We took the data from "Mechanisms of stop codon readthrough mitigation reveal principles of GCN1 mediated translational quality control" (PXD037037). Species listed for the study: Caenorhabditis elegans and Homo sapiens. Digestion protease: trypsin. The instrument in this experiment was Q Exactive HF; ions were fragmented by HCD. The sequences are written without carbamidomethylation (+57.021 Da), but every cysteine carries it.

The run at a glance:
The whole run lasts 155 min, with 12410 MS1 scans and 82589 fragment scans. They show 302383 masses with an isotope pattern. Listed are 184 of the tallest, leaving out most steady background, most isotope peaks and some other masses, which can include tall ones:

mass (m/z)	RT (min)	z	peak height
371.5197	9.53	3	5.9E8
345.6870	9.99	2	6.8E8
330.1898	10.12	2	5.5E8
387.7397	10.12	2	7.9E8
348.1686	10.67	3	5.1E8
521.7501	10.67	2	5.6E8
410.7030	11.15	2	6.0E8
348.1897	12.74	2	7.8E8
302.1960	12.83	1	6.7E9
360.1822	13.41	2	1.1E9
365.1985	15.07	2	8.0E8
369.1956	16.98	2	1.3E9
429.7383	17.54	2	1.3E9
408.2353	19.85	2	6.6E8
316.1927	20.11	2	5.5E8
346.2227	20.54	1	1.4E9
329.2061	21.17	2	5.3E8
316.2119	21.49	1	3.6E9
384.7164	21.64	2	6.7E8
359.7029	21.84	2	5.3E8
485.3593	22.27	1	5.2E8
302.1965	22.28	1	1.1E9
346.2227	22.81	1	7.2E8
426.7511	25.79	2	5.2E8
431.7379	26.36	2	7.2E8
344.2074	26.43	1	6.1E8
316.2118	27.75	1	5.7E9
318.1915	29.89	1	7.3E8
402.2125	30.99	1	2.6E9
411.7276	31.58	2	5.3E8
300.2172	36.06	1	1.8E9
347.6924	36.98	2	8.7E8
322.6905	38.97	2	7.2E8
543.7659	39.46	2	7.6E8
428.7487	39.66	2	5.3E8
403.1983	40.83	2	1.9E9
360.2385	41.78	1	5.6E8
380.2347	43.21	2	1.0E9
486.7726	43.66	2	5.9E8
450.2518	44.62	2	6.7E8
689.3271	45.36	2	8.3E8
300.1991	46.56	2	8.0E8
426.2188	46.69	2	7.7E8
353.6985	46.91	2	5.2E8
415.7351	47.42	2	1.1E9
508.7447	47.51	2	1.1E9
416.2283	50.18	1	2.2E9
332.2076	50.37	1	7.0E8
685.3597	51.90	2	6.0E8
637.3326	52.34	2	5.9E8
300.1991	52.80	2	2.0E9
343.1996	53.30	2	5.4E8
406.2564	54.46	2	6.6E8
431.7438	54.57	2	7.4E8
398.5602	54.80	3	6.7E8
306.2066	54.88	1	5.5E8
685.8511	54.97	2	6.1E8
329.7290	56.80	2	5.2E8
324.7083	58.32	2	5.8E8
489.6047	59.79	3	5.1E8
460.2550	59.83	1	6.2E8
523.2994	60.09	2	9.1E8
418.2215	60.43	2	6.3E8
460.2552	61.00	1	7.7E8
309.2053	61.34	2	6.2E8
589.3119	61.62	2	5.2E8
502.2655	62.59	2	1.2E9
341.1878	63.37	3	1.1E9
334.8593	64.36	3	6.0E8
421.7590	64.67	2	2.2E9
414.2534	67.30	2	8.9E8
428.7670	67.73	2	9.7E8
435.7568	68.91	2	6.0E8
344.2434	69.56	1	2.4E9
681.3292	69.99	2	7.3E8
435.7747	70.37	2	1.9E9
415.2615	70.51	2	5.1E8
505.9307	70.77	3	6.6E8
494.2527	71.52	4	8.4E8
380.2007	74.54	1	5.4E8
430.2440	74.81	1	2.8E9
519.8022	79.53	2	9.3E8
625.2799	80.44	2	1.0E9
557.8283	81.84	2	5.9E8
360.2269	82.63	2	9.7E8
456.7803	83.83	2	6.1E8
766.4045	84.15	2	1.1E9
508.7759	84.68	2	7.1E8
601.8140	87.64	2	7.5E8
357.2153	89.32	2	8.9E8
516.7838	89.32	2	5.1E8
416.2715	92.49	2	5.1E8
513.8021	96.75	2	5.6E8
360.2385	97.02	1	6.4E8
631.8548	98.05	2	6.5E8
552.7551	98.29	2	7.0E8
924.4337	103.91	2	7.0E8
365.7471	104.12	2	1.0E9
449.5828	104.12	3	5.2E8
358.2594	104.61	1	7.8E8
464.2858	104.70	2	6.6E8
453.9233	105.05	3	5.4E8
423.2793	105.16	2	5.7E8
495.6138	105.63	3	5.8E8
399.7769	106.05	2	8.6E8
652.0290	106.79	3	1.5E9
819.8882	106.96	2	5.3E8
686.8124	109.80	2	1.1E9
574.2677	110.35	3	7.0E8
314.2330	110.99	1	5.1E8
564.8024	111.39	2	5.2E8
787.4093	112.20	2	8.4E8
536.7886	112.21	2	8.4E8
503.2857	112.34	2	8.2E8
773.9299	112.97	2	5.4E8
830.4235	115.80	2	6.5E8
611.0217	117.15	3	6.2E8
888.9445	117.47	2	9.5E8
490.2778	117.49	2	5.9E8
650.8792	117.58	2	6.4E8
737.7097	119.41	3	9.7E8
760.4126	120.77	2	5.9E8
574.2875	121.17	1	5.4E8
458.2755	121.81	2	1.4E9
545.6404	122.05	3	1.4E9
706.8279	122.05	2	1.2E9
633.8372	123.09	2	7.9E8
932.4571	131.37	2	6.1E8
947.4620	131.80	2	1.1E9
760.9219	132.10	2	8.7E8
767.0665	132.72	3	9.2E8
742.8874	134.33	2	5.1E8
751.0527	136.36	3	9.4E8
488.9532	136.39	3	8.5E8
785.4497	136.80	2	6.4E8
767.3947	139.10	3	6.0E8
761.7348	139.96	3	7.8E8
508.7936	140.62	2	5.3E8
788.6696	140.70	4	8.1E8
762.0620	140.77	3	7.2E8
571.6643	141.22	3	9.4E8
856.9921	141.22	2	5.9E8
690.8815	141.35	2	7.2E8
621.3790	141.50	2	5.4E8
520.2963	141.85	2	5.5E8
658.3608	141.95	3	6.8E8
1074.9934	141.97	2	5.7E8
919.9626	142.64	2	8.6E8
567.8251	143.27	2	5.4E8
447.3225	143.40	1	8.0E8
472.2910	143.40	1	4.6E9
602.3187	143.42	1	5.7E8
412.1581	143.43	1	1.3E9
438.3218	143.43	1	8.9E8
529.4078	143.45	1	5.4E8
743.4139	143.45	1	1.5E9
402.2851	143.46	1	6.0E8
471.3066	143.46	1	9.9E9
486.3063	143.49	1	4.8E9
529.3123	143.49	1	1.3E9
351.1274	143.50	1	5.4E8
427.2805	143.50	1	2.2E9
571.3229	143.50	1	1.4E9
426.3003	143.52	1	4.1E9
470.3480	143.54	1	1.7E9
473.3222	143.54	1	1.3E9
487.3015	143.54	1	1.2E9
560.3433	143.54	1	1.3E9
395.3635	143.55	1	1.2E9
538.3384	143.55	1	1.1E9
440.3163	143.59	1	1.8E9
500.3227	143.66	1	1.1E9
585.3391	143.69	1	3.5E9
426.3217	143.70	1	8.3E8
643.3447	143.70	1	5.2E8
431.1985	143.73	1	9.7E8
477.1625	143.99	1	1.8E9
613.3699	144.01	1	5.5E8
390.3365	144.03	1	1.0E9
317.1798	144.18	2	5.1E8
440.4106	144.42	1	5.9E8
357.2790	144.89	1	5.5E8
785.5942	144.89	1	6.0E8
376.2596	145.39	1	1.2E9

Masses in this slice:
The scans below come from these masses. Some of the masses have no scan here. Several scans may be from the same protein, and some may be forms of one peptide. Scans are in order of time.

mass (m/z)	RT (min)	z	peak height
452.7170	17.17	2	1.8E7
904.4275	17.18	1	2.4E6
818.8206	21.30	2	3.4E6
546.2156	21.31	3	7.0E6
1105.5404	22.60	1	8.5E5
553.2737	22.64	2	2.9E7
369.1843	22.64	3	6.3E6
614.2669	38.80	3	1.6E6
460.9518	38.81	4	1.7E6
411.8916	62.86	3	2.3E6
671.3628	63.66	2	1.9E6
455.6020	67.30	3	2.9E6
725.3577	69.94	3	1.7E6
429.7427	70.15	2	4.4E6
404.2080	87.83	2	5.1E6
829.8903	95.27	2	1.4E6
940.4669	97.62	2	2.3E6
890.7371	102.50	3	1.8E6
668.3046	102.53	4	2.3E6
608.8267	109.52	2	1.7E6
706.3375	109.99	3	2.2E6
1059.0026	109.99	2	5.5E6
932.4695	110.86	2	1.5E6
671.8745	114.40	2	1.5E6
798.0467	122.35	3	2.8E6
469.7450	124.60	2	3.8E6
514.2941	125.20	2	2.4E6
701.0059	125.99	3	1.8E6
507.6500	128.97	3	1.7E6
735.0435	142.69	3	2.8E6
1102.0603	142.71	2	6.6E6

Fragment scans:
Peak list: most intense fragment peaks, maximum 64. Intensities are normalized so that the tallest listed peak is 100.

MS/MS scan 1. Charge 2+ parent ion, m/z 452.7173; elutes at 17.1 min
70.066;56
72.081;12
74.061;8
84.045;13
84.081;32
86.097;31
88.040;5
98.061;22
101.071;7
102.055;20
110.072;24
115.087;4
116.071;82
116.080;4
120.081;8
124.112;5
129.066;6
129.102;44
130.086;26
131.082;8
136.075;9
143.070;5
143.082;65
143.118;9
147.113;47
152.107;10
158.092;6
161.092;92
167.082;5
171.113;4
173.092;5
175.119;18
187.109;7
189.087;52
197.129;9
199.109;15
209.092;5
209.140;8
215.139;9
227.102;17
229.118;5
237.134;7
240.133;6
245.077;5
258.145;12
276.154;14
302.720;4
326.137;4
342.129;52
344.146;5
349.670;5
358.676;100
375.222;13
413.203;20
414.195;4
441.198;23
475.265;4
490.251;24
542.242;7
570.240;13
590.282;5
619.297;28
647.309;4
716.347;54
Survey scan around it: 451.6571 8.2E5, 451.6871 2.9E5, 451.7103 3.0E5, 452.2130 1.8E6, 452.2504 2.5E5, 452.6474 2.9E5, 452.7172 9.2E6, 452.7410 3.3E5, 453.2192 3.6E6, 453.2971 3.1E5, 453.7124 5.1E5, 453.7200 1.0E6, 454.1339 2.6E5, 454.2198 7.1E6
ID: STPEDVEK (secure)
Protein: GTP-binding protein cgp-1 (cgp-1, Q18905)
Assigned peaks:
imm P 70.07
imm V 72.08
imm T 74.06
imm E-18 84.05
imm K-17 84.08
imm D 88.04
imm E 102.06
y1-18 129.10
y1-17 130.09
y1 147.11
a2 161.09
internal TP-28 171.11
b2 189.09
internal TP 199.11
internal PE-18 209.09
internal PE 227.10
internal VE 229.12
internal ED 245.08
a3 258.15
y2 276.15
internal EDV-18 326.14
internal PED 342.13
internal EDV 344.15
y6-18(2+) 349.67
y6(2+) 358.68
y3 375.22
internal PEDV 441.20
y4 490.25
internal PEDVE 570.24
y5 619.30
y6 716.35

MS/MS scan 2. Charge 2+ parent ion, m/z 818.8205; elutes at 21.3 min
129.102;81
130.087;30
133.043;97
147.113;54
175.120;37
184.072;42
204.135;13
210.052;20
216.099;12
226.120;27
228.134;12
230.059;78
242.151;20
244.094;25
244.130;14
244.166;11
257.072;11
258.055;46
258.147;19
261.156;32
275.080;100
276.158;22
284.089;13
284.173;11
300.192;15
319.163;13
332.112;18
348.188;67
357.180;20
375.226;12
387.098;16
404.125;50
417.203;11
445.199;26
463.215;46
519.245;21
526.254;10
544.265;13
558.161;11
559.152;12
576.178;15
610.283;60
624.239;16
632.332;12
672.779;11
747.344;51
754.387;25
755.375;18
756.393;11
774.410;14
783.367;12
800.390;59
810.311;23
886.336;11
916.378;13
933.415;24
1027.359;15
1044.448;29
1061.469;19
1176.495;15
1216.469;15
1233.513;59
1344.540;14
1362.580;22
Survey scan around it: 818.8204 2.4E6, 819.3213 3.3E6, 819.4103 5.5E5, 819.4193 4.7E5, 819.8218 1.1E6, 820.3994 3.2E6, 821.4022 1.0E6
ID: CNEGDQDAHFDSNK (secure)
Protein: Chitin-binding type-2 domain-containing protein (ule-1, O01780)
Assigned peaks:
y1-18 129.10
y1-17 130.09
a1 133.04
y1 147.11
internal NE-28 216.10
internal NE 244.09
y2-17 244.13
b2-18 257.07
b2-17 258.06
y2 261.16
b2 275.08
y3 348.19
b3-17 387.10
b3 404.13
y4-18 445.20
y4 463.22
b5-18 558.16
b5-17 559.15
b5 576.18
y5 610.28
y12-18(2+) 672.78
y6 747.34
precursor-17(2+) 810.31
y8-17 916.38
y8 933.42
b9 1027.36
y9-17 1044.45
y9 1061.47
y10 1176.50
y11 1233.51
y12-18 1344.54
y12 1362.58

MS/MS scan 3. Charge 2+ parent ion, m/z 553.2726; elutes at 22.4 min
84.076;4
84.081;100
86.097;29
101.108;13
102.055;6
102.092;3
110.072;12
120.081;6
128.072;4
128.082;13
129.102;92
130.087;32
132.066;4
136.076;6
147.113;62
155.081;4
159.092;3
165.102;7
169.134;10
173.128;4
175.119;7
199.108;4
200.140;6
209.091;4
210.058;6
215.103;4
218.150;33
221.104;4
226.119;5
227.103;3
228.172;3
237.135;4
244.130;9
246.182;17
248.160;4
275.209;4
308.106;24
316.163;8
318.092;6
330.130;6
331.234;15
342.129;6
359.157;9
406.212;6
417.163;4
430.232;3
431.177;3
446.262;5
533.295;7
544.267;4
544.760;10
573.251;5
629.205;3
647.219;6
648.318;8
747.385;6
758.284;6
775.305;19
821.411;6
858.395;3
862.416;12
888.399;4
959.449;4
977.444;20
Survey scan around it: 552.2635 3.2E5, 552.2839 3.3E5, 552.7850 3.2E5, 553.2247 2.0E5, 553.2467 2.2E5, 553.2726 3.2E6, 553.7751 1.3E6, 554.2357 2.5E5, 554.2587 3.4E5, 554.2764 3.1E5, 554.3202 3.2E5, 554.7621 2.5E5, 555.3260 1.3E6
ID: KDDVDSDIAK (secure)
Protein: Calnexin (cnx-1, P34652)
Assigned peaks:
imm K-17 84.08
imm L/I 86.10
a1 101.11
y1-18 129.10
y1-17 130.09
y1 147.11
y2-18 200.14
internal DV 215.10
y2 218.15
b2-18 226.12
b2-17 227.10
b2 244.13
internal DSD 318.09
internal DDV 330.13
y3 331.23
b3-17 342.13
b3 359.16
internal DVDS 417.16
internal DSDI 431.18
y4 446.26
y5 533.30
precursor-18(2+) 544.27
precursor-17(2+) 544.76
b5 573.25
y6 648.32
y7 747.39
b7-17 758.28
b7 775.31
y8 862.42
b8 888.40
y9 977.44

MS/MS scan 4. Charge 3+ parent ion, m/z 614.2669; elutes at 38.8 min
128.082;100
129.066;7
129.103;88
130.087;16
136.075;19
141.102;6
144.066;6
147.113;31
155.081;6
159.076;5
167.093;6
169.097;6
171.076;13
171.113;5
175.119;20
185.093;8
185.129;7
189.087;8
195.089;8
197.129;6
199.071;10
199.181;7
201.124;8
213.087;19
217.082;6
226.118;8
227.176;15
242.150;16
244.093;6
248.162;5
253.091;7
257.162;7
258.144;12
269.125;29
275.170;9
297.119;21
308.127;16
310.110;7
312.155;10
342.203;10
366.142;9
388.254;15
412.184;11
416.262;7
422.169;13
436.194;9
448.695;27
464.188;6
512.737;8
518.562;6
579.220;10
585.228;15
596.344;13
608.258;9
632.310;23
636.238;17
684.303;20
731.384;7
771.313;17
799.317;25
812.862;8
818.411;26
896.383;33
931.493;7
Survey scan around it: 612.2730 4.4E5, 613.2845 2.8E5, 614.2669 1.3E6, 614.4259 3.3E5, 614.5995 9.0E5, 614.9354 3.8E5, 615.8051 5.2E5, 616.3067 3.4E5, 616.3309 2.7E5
ID: ESAGHDGYKPDVYN[+0.9840]CK (secure)
Protein: Chitin-binding type-2 domain-containing protein (ule-1, O01780)
Assigned peaks:
y1-18 129.10
y1-17 130.09
imm Y 136.08
y1 147.11
a2 189.09
b2-18 199.07
b2 217.08
internal PDV 312.16
y3 422.17
y7(2+) 448.70
b5-18 464.19
y8(2+) 512.74
y13(3+) 518.56
b6-18 579.22
y4 585.23
precursor-18(3+) 608.26
b7-18 636.24
y5 684.30
y6 799.32
y14(2+) 812.86
y7 896.38

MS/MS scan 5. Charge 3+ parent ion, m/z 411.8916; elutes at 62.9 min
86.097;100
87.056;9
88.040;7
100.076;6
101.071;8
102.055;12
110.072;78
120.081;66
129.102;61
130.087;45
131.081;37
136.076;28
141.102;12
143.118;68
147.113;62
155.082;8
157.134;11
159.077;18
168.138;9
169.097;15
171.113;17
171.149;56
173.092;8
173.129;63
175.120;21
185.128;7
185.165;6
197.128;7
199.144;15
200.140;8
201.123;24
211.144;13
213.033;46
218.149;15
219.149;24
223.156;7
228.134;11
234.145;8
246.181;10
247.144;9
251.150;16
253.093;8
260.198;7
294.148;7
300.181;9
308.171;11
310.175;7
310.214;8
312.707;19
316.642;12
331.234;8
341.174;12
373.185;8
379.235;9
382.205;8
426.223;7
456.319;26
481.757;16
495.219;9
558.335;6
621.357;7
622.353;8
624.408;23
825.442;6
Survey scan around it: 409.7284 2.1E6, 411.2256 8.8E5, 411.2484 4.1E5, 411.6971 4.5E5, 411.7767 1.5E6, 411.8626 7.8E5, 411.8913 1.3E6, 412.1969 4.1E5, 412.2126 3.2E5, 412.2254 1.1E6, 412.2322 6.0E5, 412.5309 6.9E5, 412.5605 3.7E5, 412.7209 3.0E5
ID: SALHDIEHLAK (secure)
Protein: Histidine-rich glycoprotein-like (CELE_Y39B6A.1, Q9NES7)
Assigned peaks:
imm L/I 86.10
imm D 88.04
imm E 102.06
imm H 110.07
y1-18 129.10
y1-17 130.09
a2 131.08
y1 147.11
b2 159.08
y2-18 200.14
y2-17 201.12
y2 218.15
y3 331.23
y8(2+) 481.76
internal HDIE 495.22
y7 825.44

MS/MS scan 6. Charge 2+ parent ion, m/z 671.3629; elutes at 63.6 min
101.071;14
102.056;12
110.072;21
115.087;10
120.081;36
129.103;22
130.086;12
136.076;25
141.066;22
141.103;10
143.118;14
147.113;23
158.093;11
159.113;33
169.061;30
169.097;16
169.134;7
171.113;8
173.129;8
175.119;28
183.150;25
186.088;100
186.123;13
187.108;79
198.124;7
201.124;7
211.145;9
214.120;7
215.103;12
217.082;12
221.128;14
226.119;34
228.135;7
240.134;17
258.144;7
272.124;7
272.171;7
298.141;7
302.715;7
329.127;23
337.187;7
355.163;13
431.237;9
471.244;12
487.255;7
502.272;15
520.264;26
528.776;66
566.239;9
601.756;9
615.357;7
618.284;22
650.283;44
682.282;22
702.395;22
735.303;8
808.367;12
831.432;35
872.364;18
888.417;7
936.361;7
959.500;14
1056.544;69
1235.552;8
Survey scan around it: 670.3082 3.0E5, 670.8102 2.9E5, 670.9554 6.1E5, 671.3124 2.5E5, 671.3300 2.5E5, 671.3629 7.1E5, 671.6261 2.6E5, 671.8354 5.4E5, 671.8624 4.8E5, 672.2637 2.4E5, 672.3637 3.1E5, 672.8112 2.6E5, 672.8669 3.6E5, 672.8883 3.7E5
ID: SVVPQESLAQQR (secure)
Protein: GTP-binding protein cgp-1 (cgp-1, Q18905)
Assigned peaks:
imm Q 101.07
imm E 102.06
y1-17 158.09
a2 159.11
b2-18 169.10
y1 175.12
b2 187.11
internal PQE 355.16
y3 431.24
y8-18(2+) 471.24
y4 502.27
y9-17(2+) 520.26
y9(2+) 528.78
y5 615.36
y6 702.40
y7 831.43
y8 959.50
y9 1056.54

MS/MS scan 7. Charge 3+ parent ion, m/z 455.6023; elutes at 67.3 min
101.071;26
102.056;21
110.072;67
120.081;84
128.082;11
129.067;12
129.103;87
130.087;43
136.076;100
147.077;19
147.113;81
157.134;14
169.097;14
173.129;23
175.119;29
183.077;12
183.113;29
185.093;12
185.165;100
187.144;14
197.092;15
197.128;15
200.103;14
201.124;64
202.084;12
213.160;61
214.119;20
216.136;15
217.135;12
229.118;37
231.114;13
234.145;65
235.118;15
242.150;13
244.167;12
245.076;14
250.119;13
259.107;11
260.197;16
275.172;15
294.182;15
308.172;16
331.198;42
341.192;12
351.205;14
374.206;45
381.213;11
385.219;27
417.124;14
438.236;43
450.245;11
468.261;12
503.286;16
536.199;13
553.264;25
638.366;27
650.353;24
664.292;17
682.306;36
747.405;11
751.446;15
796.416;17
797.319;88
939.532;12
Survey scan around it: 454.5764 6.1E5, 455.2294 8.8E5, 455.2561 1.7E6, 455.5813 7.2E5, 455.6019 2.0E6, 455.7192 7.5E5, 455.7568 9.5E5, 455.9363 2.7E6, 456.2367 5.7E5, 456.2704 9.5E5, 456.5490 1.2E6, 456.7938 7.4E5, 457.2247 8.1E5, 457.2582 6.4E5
ID: VLVNSTIAVHPSK (secure)
Protein: IBR domain-containing protein (CELE_F14F9.4, Q9GUC8)
Assigned peaks:
imm H 110.07
y1-18 129.10
y1-17 130.09
y1 147.11
a2 185.17
b2 213.16
y2-18 216.14
y2 234.15
internal AVH 308.17
y3 331.20
y4-18 450.25
y4 468.26
y6 638.37
y7 751.45
y9 939.53

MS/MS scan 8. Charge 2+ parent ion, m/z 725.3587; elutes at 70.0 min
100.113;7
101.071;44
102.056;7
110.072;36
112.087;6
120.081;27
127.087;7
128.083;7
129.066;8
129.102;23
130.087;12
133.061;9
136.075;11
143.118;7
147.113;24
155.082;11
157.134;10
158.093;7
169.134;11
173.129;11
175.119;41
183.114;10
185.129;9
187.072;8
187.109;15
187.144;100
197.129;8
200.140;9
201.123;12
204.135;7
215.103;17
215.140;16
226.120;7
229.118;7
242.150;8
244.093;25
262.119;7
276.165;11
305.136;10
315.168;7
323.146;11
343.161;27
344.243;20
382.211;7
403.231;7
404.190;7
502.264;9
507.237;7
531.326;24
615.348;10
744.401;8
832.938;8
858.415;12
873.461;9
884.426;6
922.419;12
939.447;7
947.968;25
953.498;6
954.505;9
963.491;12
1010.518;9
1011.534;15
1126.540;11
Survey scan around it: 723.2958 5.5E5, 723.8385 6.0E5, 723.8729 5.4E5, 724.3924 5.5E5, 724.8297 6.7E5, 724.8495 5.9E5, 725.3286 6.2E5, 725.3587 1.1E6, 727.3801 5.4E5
ID: GQHYSNFLPETR at M+1 (probable)
Protein: IBR domain-containing protein (CELE_F14F9.4, Q9GUC8)
Assigned peaks:
imm Q 101.07
imm E 102.06
imm H 110.07
imm R-17 112.09
imm F 120.08
imm Y 136.08
a2 158.09
y1 175.12
y2 276.17
b3-18 305.14
b3 323.15
y4 502.26
y5 615.35
y6-18 744.40
y8 963.49

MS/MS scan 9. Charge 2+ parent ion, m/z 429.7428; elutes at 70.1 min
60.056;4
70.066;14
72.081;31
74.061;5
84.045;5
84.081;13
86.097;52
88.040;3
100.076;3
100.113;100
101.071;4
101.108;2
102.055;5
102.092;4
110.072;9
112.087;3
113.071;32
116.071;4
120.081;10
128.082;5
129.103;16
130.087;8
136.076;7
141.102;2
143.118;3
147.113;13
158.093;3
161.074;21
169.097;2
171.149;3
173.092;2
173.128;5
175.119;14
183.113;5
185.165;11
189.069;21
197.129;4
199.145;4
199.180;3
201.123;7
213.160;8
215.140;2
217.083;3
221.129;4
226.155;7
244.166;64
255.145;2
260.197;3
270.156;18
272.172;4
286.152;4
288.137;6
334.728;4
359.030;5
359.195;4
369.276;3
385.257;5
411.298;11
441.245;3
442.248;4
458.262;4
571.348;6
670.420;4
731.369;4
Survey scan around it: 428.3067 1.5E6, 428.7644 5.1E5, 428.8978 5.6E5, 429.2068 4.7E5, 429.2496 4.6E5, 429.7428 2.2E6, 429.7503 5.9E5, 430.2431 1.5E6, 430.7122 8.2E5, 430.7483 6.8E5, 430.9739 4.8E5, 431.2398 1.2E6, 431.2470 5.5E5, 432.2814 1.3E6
ID: GMVLVDPK (secure)
Protein: GTP-binding protein cgp-1 (cgp-1, Q18905)
Assigned peaks:
imm P 70.07
imm V 72.08
imm K-17 84.08
imm L/I 86.10
imm D 88.04
imm K 101.11
y1-18 129.10
y1-17 130.09
y1 147.11
a2 161.07
b2 189.07
y2-18 226.16
y2 244.17
b3 288.14
y3 359.20
y4 458.26
y5 571.35
y6 670.42

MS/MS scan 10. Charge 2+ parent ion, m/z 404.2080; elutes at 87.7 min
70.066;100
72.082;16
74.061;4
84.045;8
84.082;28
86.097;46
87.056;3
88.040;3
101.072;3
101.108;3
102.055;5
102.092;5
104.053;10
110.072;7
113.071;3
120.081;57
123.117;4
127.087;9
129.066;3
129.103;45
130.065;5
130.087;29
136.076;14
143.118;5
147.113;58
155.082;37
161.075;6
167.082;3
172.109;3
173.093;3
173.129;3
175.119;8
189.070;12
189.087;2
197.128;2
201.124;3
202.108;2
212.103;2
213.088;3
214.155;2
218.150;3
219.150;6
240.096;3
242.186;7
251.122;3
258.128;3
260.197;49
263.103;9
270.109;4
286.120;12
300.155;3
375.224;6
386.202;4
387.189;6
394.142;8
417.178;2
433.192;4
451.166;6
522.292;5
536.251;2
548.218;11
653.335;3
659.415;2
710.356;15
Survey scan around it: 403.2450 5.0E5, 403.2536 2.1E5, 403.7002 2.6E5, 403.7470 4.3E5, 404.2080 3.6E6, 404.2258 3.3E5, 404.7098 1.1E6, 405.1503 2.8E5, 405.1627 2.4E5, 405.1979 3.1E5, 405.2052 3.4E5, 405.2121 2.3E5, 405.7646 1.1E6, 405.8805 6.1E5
ID: PGMFDLK (secure)
Protein: Acyl-CoA-binding protein homolog 1 (acbp-1, O01805)
Assigned peaks:
imm P 70.07
imm K-17 84.08
imm L/I 86.10
imm D 88.04
imm K 101.11
imm M 104.05
imm F 120.08
a2 127.09
y1-18 129.10
y1-17 130.09
y1 147.11
b2 155.08
internal GM-28 161.08
internal GM 189.07
y2-18 242.19
a3 258.13
y2 260.20
internal FD 263.10
b3 286.12
y3 375.22
internal MFD 394.14
b4 433.19
internal GMFD 451.17
y4 522.29
b5 548.22
y5 653.34
y6 710.36

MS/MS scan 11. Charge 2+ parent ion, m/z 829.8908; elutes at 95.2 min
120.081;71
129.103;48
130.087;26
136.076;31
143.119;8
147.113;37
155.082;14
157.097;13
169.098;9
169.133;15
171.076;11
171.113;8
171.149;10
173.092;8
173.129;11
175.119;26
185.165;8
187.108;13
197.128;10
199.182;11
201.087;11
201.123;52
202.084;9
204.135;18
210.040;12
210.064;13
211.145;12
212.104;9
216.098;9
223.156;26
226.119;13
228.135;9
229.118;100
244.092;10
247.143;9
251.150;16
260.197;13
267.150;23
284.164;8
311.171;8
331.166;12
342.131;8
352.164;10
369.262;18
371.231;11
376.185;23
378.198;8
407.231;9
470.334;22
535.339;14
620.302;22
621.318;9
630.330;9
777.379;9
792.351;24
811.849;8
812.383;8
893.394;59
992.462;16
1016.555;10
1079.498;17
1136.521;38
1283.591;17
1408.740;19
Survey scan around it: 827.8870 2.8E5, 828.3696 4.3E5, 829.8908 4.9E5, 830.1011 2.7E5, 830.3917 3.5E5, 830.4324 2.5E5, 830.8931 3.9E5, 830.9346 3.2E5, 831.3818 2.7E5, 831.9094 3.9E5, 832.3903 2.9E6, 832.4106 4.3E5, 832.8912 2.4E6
ID: VEFFGSVTGDNQSSGK (secure)
Protein: FACT complex subunit spt-16 (spt-16, Q9N5R9)
Assigned peaks:
imm F 120.08
y1-18 129.10
y1-17 130.09
y1 147.11
y2-17 187.11
a2 201.12
y2 204.14
internal QS 216.10
b2 229.12
internal FFG 352.16
b3 376.19
y4 378.20
y6 620.30
y8 792.35
y9 893.39
y10 992.46
y11 1079.50
y12 1136.52
y13 1283.59

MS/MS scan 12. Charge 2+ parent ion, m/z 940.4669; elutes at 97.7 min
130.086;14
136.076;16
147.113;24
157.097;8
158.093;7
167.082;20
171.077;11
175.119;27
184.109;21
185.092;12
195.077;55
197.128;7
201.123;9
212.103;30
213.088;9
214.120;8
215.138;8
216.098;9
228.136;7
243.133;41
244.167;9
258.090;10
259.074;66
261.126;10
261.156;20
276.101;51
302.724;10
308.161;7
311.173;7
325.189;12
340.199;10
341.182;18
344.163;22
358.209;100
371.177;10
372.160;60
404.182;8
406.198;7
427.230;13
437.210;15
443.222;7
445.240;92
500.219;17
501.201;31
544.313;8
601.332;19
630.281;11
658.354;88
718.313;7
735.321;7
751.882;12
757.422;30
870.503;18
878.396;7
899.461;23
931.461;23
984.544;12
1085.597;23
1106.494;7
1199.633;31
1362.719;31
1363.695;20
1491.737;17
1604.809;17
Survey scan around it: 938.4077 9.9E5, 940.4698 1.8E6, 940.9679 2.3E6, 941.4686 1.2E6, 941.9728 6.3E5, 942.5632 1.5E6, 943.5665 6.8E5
ID: QM[+15.9949]LEYNTNLVGGVSPNK (secure)
Protein: Succinate--CoA ligase [ADP/GDP-forming] subunit alpha, mitochondrial (sucl-2, O02642)
Assigned peaks:
y1-17 130.09
imm Y 136.08
y1 147.11
internal VG 157.10
internal SP-18 167.08
internal SP 185.09
b2-64 212.10
internal VGG 214.12
internal LE-28 215.14
internal NT 216.10
internal NL 228.14
internal LE 243.13
b2-18 258.09
b2-17 259.07
internal M[+15.9949]L 261.13
y2 261.16
b2 276.10
b3-64 325.19
y3-18 340.20
y3-17 341.18
y3 358.21
b3-18 371.18
b3-17 372.16
internal LEY 406.20
y4-18 427.23
internal NTNL 443.22
y4 445.24
b4-18 500.22
b4-17 501.20
y5 544.31
y6 601.33
y7 658.35
y8 757.42
y9 870.50
precursor-18(2+) 931.46
y10 984.54
y11 1085.60
b9-17 1106.49
y12 1199.63
y13 1362.72
y14 1491.74
y15 1604.81

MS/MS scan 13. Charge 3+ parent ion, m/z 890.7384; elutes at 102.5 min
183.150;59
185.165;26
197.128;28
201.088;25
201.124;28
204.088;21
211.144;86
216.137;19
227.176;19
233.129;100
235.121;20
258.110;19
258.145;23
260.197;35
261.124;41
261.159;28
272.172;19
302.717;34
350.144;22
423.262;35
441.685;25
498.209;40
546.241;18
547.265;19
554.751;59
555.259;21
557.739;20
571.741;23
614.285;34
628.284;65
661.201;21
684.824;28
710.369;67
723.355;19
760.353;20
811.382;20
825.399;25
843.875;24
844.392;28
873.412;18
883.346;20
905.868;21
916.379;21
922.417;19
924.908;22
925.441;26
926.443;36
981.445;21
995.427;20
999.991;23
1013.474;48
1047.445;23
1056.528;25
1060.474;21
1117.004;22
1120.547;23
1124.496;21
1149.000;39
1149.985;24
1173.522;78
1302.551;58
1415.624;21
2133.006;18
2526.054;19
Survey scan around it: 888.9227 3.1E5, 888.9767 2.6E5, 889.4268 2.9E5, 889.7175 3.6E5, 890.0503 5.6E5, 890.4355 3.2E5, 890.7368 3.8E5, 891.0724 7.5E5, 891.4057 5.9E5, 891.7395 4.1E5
ID: IPYPHDHTM[+15.9949]FLECSTDGTEYIK (secure)
Protein: Chitin-binding type-2 domain-containing protein (ule-1, O01780)
Assigned peaks:
a2 183.15
b2 211.14
y2 260.20
internal PHD 350.14
y3 423.26
b9(2+) 554.75
b10(2+) 628.28
b11(2+) 684.82
y6 710.37
b6 723.36
y7 825.40
y8 926.44
y9 1013.47
y19-64(2+) 1117.00
y19(2+) 1149.00
y10 1173.52
y11 1302.55
y12 1415.62

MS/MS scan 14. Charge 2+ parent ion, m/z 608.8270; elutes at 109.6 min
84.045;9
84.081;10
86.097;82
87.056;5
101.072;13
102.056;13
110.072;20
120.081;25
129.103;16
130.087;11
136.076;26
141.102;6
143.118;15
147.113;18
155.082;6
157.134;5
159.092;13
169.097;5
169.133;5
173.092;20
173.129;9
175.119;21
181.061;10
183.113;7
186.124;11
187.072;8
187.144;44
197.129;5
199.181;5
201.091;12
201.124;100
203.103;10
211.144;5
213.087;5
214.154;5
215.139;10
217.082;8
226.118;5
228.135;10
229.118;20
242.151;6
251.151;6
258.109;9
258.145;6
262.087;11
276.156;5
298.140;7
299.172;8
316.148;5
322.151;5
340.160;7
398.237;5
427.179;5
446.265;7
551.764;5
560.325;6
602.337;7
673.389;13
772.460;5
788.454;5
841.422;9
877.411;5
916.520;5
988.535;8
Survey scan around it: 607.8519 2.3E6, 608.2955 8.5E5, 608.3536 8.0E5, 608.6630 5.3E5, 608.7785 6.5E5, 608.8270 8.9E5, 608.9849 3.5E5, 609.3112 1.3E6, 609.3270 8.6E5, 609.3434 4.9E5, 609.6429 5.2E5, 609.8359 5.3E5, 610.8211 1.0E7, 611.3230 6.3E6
ID: DIDTVVQAVEK (secure)
Protein: a variant or close relative of IBR domain-containing protein (CELE_F14F9.4, Q9GUC8)
Assigned peaks:
imm E-18 84.05
imm K-17 84.08
imm L/I 86.10
imm Q 101.07
imm E 102.06
y1-18 129.10
y1-17 130.09
y1 147.11
a2 201.12
b2 229.12
y2-18 258.15
y2 276.16
internal VQA 299.17
a3 316.15
internal VVQA 398.24
b4-18 427.18
y4 446.27
y6 673.39
y7 772.46
y9 988.54

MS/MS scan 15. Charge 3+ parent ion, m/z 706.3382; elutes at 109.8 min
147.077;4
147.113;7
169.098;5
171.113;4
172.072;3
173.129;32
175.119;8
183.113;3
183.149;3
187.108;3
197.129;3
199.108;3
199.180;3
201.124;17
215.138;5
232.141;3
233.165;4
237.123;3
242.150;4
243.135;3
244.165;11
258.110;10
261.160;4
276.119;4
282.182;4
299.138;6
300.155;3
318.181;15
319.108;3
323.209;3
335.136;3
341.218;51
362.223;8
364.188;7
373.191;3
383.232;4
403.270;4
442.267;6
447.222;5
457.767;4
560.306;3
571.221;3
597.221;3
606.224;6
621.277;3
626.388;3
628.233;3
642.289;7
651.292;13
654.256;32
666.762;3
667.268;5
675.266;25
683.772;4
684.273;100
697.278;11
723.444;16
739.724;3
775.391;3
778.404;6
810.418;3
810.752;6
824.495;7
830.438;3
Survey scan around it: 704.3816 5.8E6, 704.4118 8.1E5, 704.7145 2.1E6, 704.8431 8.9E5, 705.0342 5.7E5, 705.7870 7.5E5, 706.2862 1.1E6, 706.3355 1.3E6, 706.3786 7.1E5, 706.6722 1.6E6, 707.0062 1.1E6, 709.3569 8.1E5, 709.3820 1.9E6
ID: SLYYGNM[+15.9949]M[+15.9949]SDVTPALTPPK (secure)
Protein: Calnexin (cnx-1, P34652)
Assigned peaks:
y1 147.11
y3(2+) 171.11
a2 173.13
b2-18 183.11
b2 201.12
y2 244.17
internal PAL 282.18
internal GNM[+15.9949] 319.11
y3-18 323.21
internal YGN 335.14
y3 341.22
y7(2+) 362.22
b3 364.19
internal TPAL 383.23
y4 442.27
y6 626.39
y7 723.44
y8 824.50

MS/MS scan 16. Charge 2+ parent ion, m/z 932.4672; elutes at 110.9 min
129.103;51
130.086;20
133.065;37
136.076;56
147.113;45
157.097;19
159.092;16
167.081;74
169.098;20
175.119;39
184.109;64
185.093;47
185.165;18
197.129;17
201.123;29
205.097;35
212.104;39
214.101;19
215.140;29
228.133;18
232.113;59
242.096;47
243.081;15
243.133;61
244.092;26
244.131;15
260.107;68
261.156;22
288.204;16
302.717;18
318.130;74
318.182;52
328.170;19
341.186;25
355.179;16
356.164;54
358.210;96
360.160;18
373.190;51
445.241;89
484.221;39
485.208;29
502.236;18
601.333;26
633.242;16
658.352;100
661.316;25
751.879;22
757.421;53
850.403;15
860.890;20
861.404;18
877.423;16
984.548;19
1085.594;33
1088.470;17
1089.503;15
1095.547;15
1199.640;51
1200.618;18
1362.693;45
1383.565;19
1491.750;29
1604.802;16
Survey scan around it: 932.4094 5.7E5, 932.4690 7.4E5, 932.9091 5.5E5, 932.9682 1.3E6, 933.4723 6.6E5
Against scan 12, the neutral mass is about 16.00 Da lighter. The peaks in common include scan 12's y6, y7, y8, y10, y11, y12, y13 and y14. Shifted by that mass: that scan's b2 to 260.11.
ID: QMLEYNTNLVGGVSPNK (secure)
Protein: Succinate--CoA ligase [ADP/GDP-forming] subunit alpha, mitochondrial (sucl-2, O02642)
Assigned peaks:
y1-18 129.10
y1-17 130.09
imm Y 136.08
y1 147.11
internal VG 157.10
internal SP-18 167.08
internal PN-28 184.11
internal SP 185.09
internal PN 212.10
internal LE-28 215.14
internal NL 228.13
a2 232.11
b2-18 242.10
b2-17 243.08
internal LE 243.13
y2-17 244.13
b2 260.11
y2 261.16
y3-17 341.19
b3-18 355.18
b3-17 356.16
y3 358.21
b3 373.19
y4 445.24
b4-18 484.22
b4-17 485.21
b4 502.24
y6 601.33
y7 658.35
y8 757.42
y10 984.55
y11 1085.59
b9-18 1089.50
y12 1199.64
y13 1362.69
y14 1491.75

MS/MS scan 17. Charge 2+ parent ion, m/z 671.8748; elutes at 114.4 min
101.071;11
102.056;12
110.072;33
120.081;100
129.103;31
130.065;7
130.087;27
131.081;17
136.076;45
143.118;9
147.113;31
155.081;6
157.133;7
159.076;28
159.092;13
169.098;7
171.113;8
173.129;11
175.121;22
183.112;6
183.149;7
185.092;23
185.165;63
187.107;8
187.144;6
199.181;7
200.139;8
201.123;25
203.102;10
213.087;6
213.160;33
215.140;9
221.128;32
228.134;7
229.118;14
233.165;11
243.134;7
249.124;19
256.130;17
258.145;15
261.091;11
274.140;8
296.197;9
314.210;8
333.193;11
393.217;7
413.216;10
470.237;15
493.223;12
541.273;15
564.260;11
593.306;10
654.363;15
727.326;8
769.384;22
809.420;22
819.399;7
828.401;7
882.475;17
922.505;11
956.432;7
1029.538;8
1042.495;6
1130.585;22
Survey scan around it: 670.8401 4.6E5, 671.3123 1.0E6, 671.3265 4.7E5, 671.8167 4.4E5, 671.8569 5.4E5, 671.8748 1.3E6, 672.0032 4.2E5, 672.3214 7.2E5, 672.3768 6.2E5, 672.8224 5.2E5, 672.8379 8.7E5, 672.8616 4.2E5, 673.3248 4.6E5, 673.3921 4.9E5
ID: LVTFIDLAGHEK (favoured); VITFIDLAGHEK (outside chance)
Protein: GTP-binding protein cgp-1 (cgp-1, Q18905), if the peptide is right
Assigned peaks for the leading candidate:
imm E 102.06
imm H 110.07
imm F 120.08
y1-18 129.10
y1-17 130.09
y1 147.11
internal VT-28 173.13
internal VT-18 183.11
a2 185.17
internal VT 201.12
b2 213.16
internal TF-28 221.13
internal ID 229.12
internal TF 249.12
y2-18 258.15
b3-18 296.20
b3 314.21
y3 413.22
y4 470.24
y5 541.27
y6 654.36
y7 769.38
y8 882.48
y9 1029.54
y10 1130.59

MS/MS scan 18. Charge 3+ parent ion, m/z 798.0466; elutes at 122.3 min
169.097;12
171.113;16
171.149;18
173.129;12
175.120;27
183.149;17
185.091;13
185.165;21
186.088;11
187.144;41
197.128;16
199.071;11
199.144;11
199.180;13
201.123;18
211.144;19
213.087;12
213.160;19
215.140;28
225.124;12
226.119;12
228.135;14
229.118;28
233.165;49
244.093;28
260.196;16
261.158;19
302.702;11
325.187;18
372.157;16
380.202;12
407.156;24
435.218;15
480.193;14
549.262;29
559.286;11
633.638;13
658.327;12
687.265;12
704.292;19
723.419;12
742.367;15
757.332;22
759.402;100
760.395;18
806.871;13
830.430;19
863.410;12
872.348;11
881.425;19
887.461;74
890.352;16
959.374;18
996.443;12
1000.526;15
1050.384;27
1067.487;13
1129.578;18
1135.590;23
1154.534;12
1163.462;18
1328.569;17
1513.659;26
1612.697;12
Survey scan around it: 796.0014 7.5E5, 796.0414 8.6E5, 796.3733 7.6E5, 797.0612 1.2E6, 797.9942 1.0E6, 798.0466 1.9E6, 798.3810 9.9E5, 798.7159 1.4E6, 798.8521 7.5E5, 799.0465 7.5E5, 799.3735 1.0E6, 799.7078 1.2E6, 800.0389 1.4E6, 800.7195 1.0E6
ID: QLM[+15.9949]EGEGECLVELGAPINSNSK at M+1 (secure)
Protein: GTP-binding protein cgp-1 (cgp-1, Q18905)
Assigned peaks:
b2-17 225.12
internal GAP 226.12
internal GEG 244.09
b3-64 325.19
b3-17 372.16
y7(2+) 380.20
y4 435.22
y5 549.26
b6-17 687.27
b6 704.29
y7-17 742.37
y7 759.40
y8 830.43
b8-18 872.35
y9 887.46
b8 890.35
y10 1000.53
b9 1050.38
y11 1129.58
b10 1163.46

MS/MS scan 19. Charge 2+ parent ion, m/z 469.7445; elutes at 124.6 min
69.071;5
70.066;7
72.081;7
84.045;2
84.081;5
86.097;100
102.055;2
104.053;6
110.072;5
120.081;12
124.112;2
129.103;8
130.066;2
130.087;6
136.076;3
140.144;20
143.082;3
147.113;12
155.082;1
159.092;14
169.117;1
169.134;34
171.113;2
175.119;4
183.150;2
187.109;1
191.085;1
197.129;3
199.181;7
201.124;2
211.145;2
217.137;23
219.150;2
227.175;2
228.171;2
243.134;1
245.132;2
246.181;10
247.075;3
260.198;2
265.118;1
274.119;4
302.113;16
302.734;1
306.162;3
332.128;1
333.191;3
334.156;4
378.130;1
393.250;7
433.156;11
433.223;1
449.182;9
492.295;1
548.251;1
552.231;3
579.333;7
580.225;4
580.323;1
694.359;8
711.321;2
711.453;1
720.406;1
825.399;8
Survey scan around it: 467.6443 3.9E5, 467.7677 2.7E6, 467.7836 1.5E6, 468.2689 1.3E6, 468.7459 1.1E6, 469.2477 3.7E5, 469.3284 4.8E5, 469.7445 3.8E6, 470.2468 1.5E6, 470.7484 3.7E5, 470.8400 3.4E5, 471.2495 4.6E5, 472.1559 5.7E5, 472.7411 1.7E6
ID: IMDWFVK (secure)
Protein: Transaldolase (tald-1, Q966C7)
Assigned peaks:
imm V 72.08
imm K-17 84.08
imm L/I 86.10
imm M 104.05
imm F 120.08
y1-18 129.10
y1-17 130.09
y1 147.11
imm W 159.09
a2 217.14
y2-18 228.17
b2 245.13
y2 246.18
internal MD 247.08
internal DW-28 274.12
internal DW 302.11
internal WF-28 306.16
internal WF 334.16
y3 393.25
internal MDW 433.16
internal WFV 433.22
internal DWF 449.18
internal DWFV 548.25
y4 579.33
internal MDWF 580.23
y5 694.36
y6 825.40

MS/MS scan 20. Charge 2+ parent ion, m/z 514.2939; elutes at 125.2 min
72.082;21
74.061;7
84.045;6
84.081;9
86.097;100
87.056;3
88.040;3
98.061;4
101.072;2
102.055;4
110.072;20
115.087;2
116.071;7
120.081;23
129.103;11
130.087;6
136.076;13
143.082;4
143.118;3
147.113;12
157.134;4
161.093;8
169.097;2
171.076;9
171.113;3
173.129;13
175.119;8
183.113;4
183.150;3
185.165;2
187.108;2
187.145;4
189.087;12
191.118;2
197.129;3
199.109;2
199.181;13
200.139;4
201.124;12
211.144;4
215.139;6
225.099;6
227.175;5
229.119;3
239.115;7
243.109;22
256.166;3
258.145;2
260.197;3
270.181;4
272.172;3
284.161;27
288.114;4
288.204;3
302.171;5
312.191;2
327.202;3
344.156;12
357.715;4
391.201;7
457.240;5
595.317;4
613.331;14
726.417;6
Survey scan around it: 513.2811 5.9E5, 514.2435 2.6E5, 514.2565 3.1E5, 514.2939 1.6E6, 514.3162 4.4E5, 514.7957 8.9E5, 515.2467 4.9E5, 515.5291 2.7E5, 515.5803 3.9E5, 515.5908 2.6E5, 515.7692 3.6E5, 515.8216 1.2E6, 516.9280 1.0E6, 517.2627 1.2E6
ID: STLLGVLTHS (secure)
Protein: GTP-binding protein cgp-1 (cgp-1, Q18905)
Assigned peaks:
imm V 72.08
imm T 74.06
imm L/I 86.10
y1-18 88.04
imm H 110.07
internal LG-28 143.12
a2 161.09
b2-18 171.08
internal LG 171.11
internal TL-28 187.15
b2 189.09
internal TL-18 197.13
internal LL-28 199.18
internal TL 215.14
y2-18 225.10
internal LL 227.18
internal TH 239.12
y2 243.11
internal LGV 270.18
b3-18 284.16
b3 302.17
y3 344.16
y4 457.24
y6-18 595.32
y6 613.33
y7 726.42

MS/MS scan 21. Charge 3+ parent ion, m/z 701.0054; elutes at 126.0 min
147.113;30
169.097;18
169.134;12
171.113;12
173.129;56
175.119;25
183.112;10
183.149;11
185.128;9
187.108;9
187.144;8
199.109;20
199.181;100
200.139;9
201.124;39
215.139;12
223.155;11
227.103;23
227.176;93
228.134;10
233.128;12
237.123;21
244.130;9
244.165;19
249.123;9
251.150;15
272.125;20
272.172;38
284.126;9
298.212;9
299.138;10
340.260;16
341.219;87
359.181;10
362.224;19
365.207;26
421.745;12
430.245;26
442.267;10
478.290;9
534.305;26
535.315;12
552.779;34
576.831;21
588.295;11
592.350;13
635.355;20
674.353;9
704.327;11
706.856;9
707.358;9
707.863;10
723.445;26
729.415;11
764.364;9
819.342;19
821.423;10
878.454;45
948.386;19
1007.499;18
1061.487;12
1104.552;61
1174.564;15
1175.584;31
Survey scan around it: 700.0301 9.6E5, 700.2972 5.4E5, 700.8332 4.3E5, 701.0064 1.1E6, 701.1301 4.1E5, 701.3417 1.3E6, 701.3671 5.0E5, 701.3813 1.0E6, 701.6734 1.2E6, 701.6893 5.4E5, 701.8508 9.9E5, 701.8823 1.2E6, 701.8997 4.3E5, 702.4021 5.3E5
Relative to scan 15, the neutral mass is about 16.00 Da lighter. Recurring here: scan 15's b2, y1, y2, y3, y3(2+), y4, y7 and y7(2+).
ID: SLYYGNMM[+15.9949]SDVTPALTPPK (uncertain); SLYYGNM[+15.9949]MSDVTPALTPPK (uncertain)
Protein: Calnexin (cnx-1, P34652)
Assigned peaks for the leading candidate:
y1 147.11
y3(2+) 171.11
a2 173.13
b2-18 183.11
b2 201.12
y2 244.17
y3 341.22
y7(2+) 362.22
y4 442.27
y7 723.45

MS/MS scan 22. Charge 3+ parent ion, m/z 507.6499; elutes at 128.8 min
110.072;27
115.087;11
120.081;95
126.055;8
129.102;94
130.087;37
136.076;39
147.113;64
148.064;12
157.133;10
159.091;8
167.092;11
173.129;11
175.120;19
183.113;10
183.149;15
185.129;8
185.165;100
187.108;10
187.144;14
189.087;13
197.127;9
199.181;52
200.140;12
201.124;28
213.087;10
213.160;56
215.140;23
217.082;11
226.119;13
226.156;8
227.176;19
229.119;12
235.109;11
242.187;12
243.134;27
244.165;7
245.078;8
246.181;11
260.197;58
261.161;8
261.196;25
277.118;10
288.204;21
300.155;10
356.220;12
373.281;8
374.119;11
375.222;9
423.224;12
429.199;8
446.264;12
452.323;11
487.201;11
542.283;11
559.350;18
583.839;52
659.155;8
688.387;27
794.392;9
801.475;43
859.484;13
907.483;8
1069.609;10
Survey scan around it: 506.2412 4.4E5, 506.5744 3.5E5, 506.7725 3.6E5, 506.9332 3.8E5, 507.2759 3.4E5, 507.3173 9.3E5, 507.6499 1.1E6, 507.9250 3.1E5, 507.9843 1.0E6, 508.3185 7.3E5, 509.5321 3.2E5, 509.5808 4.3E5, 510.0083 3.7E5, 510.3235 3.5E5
ID: LLKPPIDEEIILK (secure)
Protein: Galactoside 2-alpha-L-fucosyltransferase (fut-2, P91200)
Assigned peaks:
y1-18 129.10
y1-17 130.09
y1 147.11
y3(2+) 187.14
a2 199.18
b2 227.18
y2-18 242.19
y2 260.20
internal EII 356.22
y3 373.28
internal DEE 374.12
internal PPID 423.22
b4 452.32
internal IDEE 487.20
y10(2+) 583.84
y7 859.48
y9 1069.61

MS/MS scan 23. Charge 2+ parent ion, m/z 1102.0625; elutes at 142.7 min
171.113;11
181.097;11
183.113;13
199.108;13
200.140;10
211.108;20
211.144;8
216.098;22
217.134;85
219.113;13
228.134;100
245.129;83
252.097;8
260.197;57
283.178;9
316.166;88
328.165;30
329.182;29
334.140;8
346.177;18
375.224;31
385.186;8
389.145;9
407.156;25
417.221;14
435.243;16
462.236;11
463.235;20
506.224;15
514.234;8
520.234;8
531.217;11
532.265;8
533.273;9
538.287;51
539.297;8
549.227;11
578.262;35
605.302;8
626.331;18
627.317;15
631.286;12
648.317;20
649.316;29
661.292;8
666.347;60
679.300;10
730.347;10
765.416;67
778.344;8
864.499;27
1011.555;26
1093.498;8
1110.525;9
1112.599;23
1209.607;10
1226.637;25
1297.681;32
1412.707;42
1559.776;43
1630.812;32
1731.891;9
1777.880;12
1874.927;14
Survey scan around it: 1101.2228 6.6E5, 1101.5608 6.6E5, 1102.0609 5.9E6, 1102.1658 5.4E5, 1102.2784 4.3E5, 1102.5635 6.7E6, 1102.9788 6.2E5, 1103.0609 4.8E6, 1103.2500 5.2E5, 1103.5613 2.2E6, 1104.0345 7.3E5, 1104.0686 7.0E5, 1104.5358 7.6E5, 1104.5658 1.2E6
ID: LNTPFAFDANTFVVQYDIK (secure)
Protein: Calnexin (cnx-1, P34652)
Assigned peaks:
internal TP-28 171.11
internal TP-18 181.10
internal TP 199.11
a2 200.14
b2-17 211.11
internal NT 216.10
internal PF-28 217.13
internal FA 219.11
b2 228.13
internal PF 245.13
y2 260.20
internal PFA 316.17
internal TPF-18 328.17
b3 329.18
internal AFD 334.14
internal TPF 346.18
y3 375.22
internal QYD 407.16
internal NTFV 462.24
internal PFAF 463.24
internal VQYD 506.22
y4 538.29
internal PFAFD 578.26
b6-18 626.33
b6-17 627.32
y5-17 649.32
y5 666.35
y6 765.42
y8 1011.56
y9 1112.60
y10-17 1209.61
y10 1226.64
y11 1297.68
y12 1412.71
y13 1559.78
y14 1630.81
y15 1777.88
y16 1874.93

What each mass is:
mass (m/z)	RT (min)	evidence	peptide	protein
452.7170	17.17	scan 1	STPEDVEK	cgp-1
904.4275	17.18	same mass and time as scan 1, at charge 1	STPEDVEK	cgp-1
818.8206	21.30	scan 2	CNEGDQDAHFDSNK	ule-1
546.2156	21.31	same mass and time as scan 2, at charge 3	CNEGDQDAHFDSNK	ule-1
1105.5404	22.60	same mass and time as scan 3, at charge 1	KDDVDSDIAK	cnx-1
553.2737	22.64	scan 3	KDDVDSDIAK	cnx-1
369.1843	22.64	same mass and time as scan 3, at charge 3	KDDVDSDIAK	cnx-1
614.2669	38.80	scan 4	ESAGHDGYKPDVYN[+0.9840]CK	ule-1
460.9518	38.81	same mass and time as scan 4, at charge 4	ESAGHDGYKPDVYN[+0.9840]CK	ule-1
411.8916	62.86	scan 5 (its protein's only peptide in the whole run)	SALHDIEHLAK	Histidine-rich glycoprotein-like (Q9NES7) (rests on one peptide)
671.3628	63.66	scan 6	SVVPQESLAQQR	cgp-1
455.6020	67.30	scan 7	VLVNSTIAVHPSK	IBR domain-containing protein (Q9GUC8)
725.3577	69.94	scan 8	GQHYSNFLPETR at M+1	IBR domain-containing protein (Q9GUC8)
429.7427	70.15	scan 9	GMVLVDPK	cgp-1
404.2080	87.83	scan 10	PGMFDLK	acbp-1
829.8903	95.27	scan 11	VEFFGSVTGDNQSSGK	spt-16
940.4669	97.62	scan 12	QM[+15.9949]LEYNTNLVGGVSPNK	sucl-2
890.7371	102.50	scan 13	IPYPHDHTM[+15.9949]FLECSTDGTEYIK	ule-1
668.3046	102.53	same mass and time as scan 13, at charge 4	IPYPHDHTM[+15.9949]FLECSTDGTEYIK	ule-1
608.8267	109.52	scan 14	DIDTVVQAVEK	a variant or close relative of IBR domain-containing protein (Q9GUC8)
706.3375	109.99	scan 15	SLYYGNM[+15.9949]M[+15.9949]SDVTPALTPPK	cnx-1
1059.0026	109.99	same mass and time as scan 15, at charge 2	SLYYGNM[+15.9949]M[+15.9949]SDVTPALTPPK	cnx-1
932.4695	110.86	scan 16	QMLEYNTNLVGGVSPNK	sucl-2
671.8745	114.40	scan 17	LVTFIDLAGHEK (uncertain)	cgp-1, if the peptide is right
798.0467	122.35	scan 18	QLM[+15.9949]EGEGECLVELGAPINSNSK at M+1	cgp-1
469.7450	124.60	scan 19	IMDWFVK	tald-1
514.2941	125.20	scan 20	STLLGVLTHS	cgp-1
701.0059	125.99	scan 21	SLYYGNMM[+15.9949]SDVTPALTPPK (site uncertain)	cnx-1
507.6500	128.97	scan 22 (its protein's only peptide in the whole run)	LLKPPIDEEIILK	fut-2 (rests on one peptide)
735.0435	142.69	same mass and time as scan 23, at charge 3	LNTPFAFDANTFVVQYDIK	cnx-1
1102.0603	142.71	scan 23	LNTPFAFDANTFVVQYDIK	cnx-1

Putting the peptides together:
- Scans 1, 6, 9, 18 and 20: 5 peptides of GTP-binding protein cgp-1 (cgp-1, Q18905). These scans cover residues 43-50, 58-79, 154-163, 454-461 and 550-561 of its 613 residues. Scan 17 may belong here too.
- Scans 2, 4 and 13: 3 peptides of Chitin-binding type-2 domain-containing protein (ule-1, O01780). These scans cover residues 21-34, 94-115 and 158-173 of its 235 residues.
- Scans 3, 15, 21 and 23: 3 peptides of Calnexin (cnx-1, P34652). These scans cover residues 82-91, 127-145 and 248-266 of its 619 residues.
- Scans 7, 8 and 14: 3 peptides of IBR domain-containing protein (CELE_F14F9.4, Q9GUC8) or of its close relatives.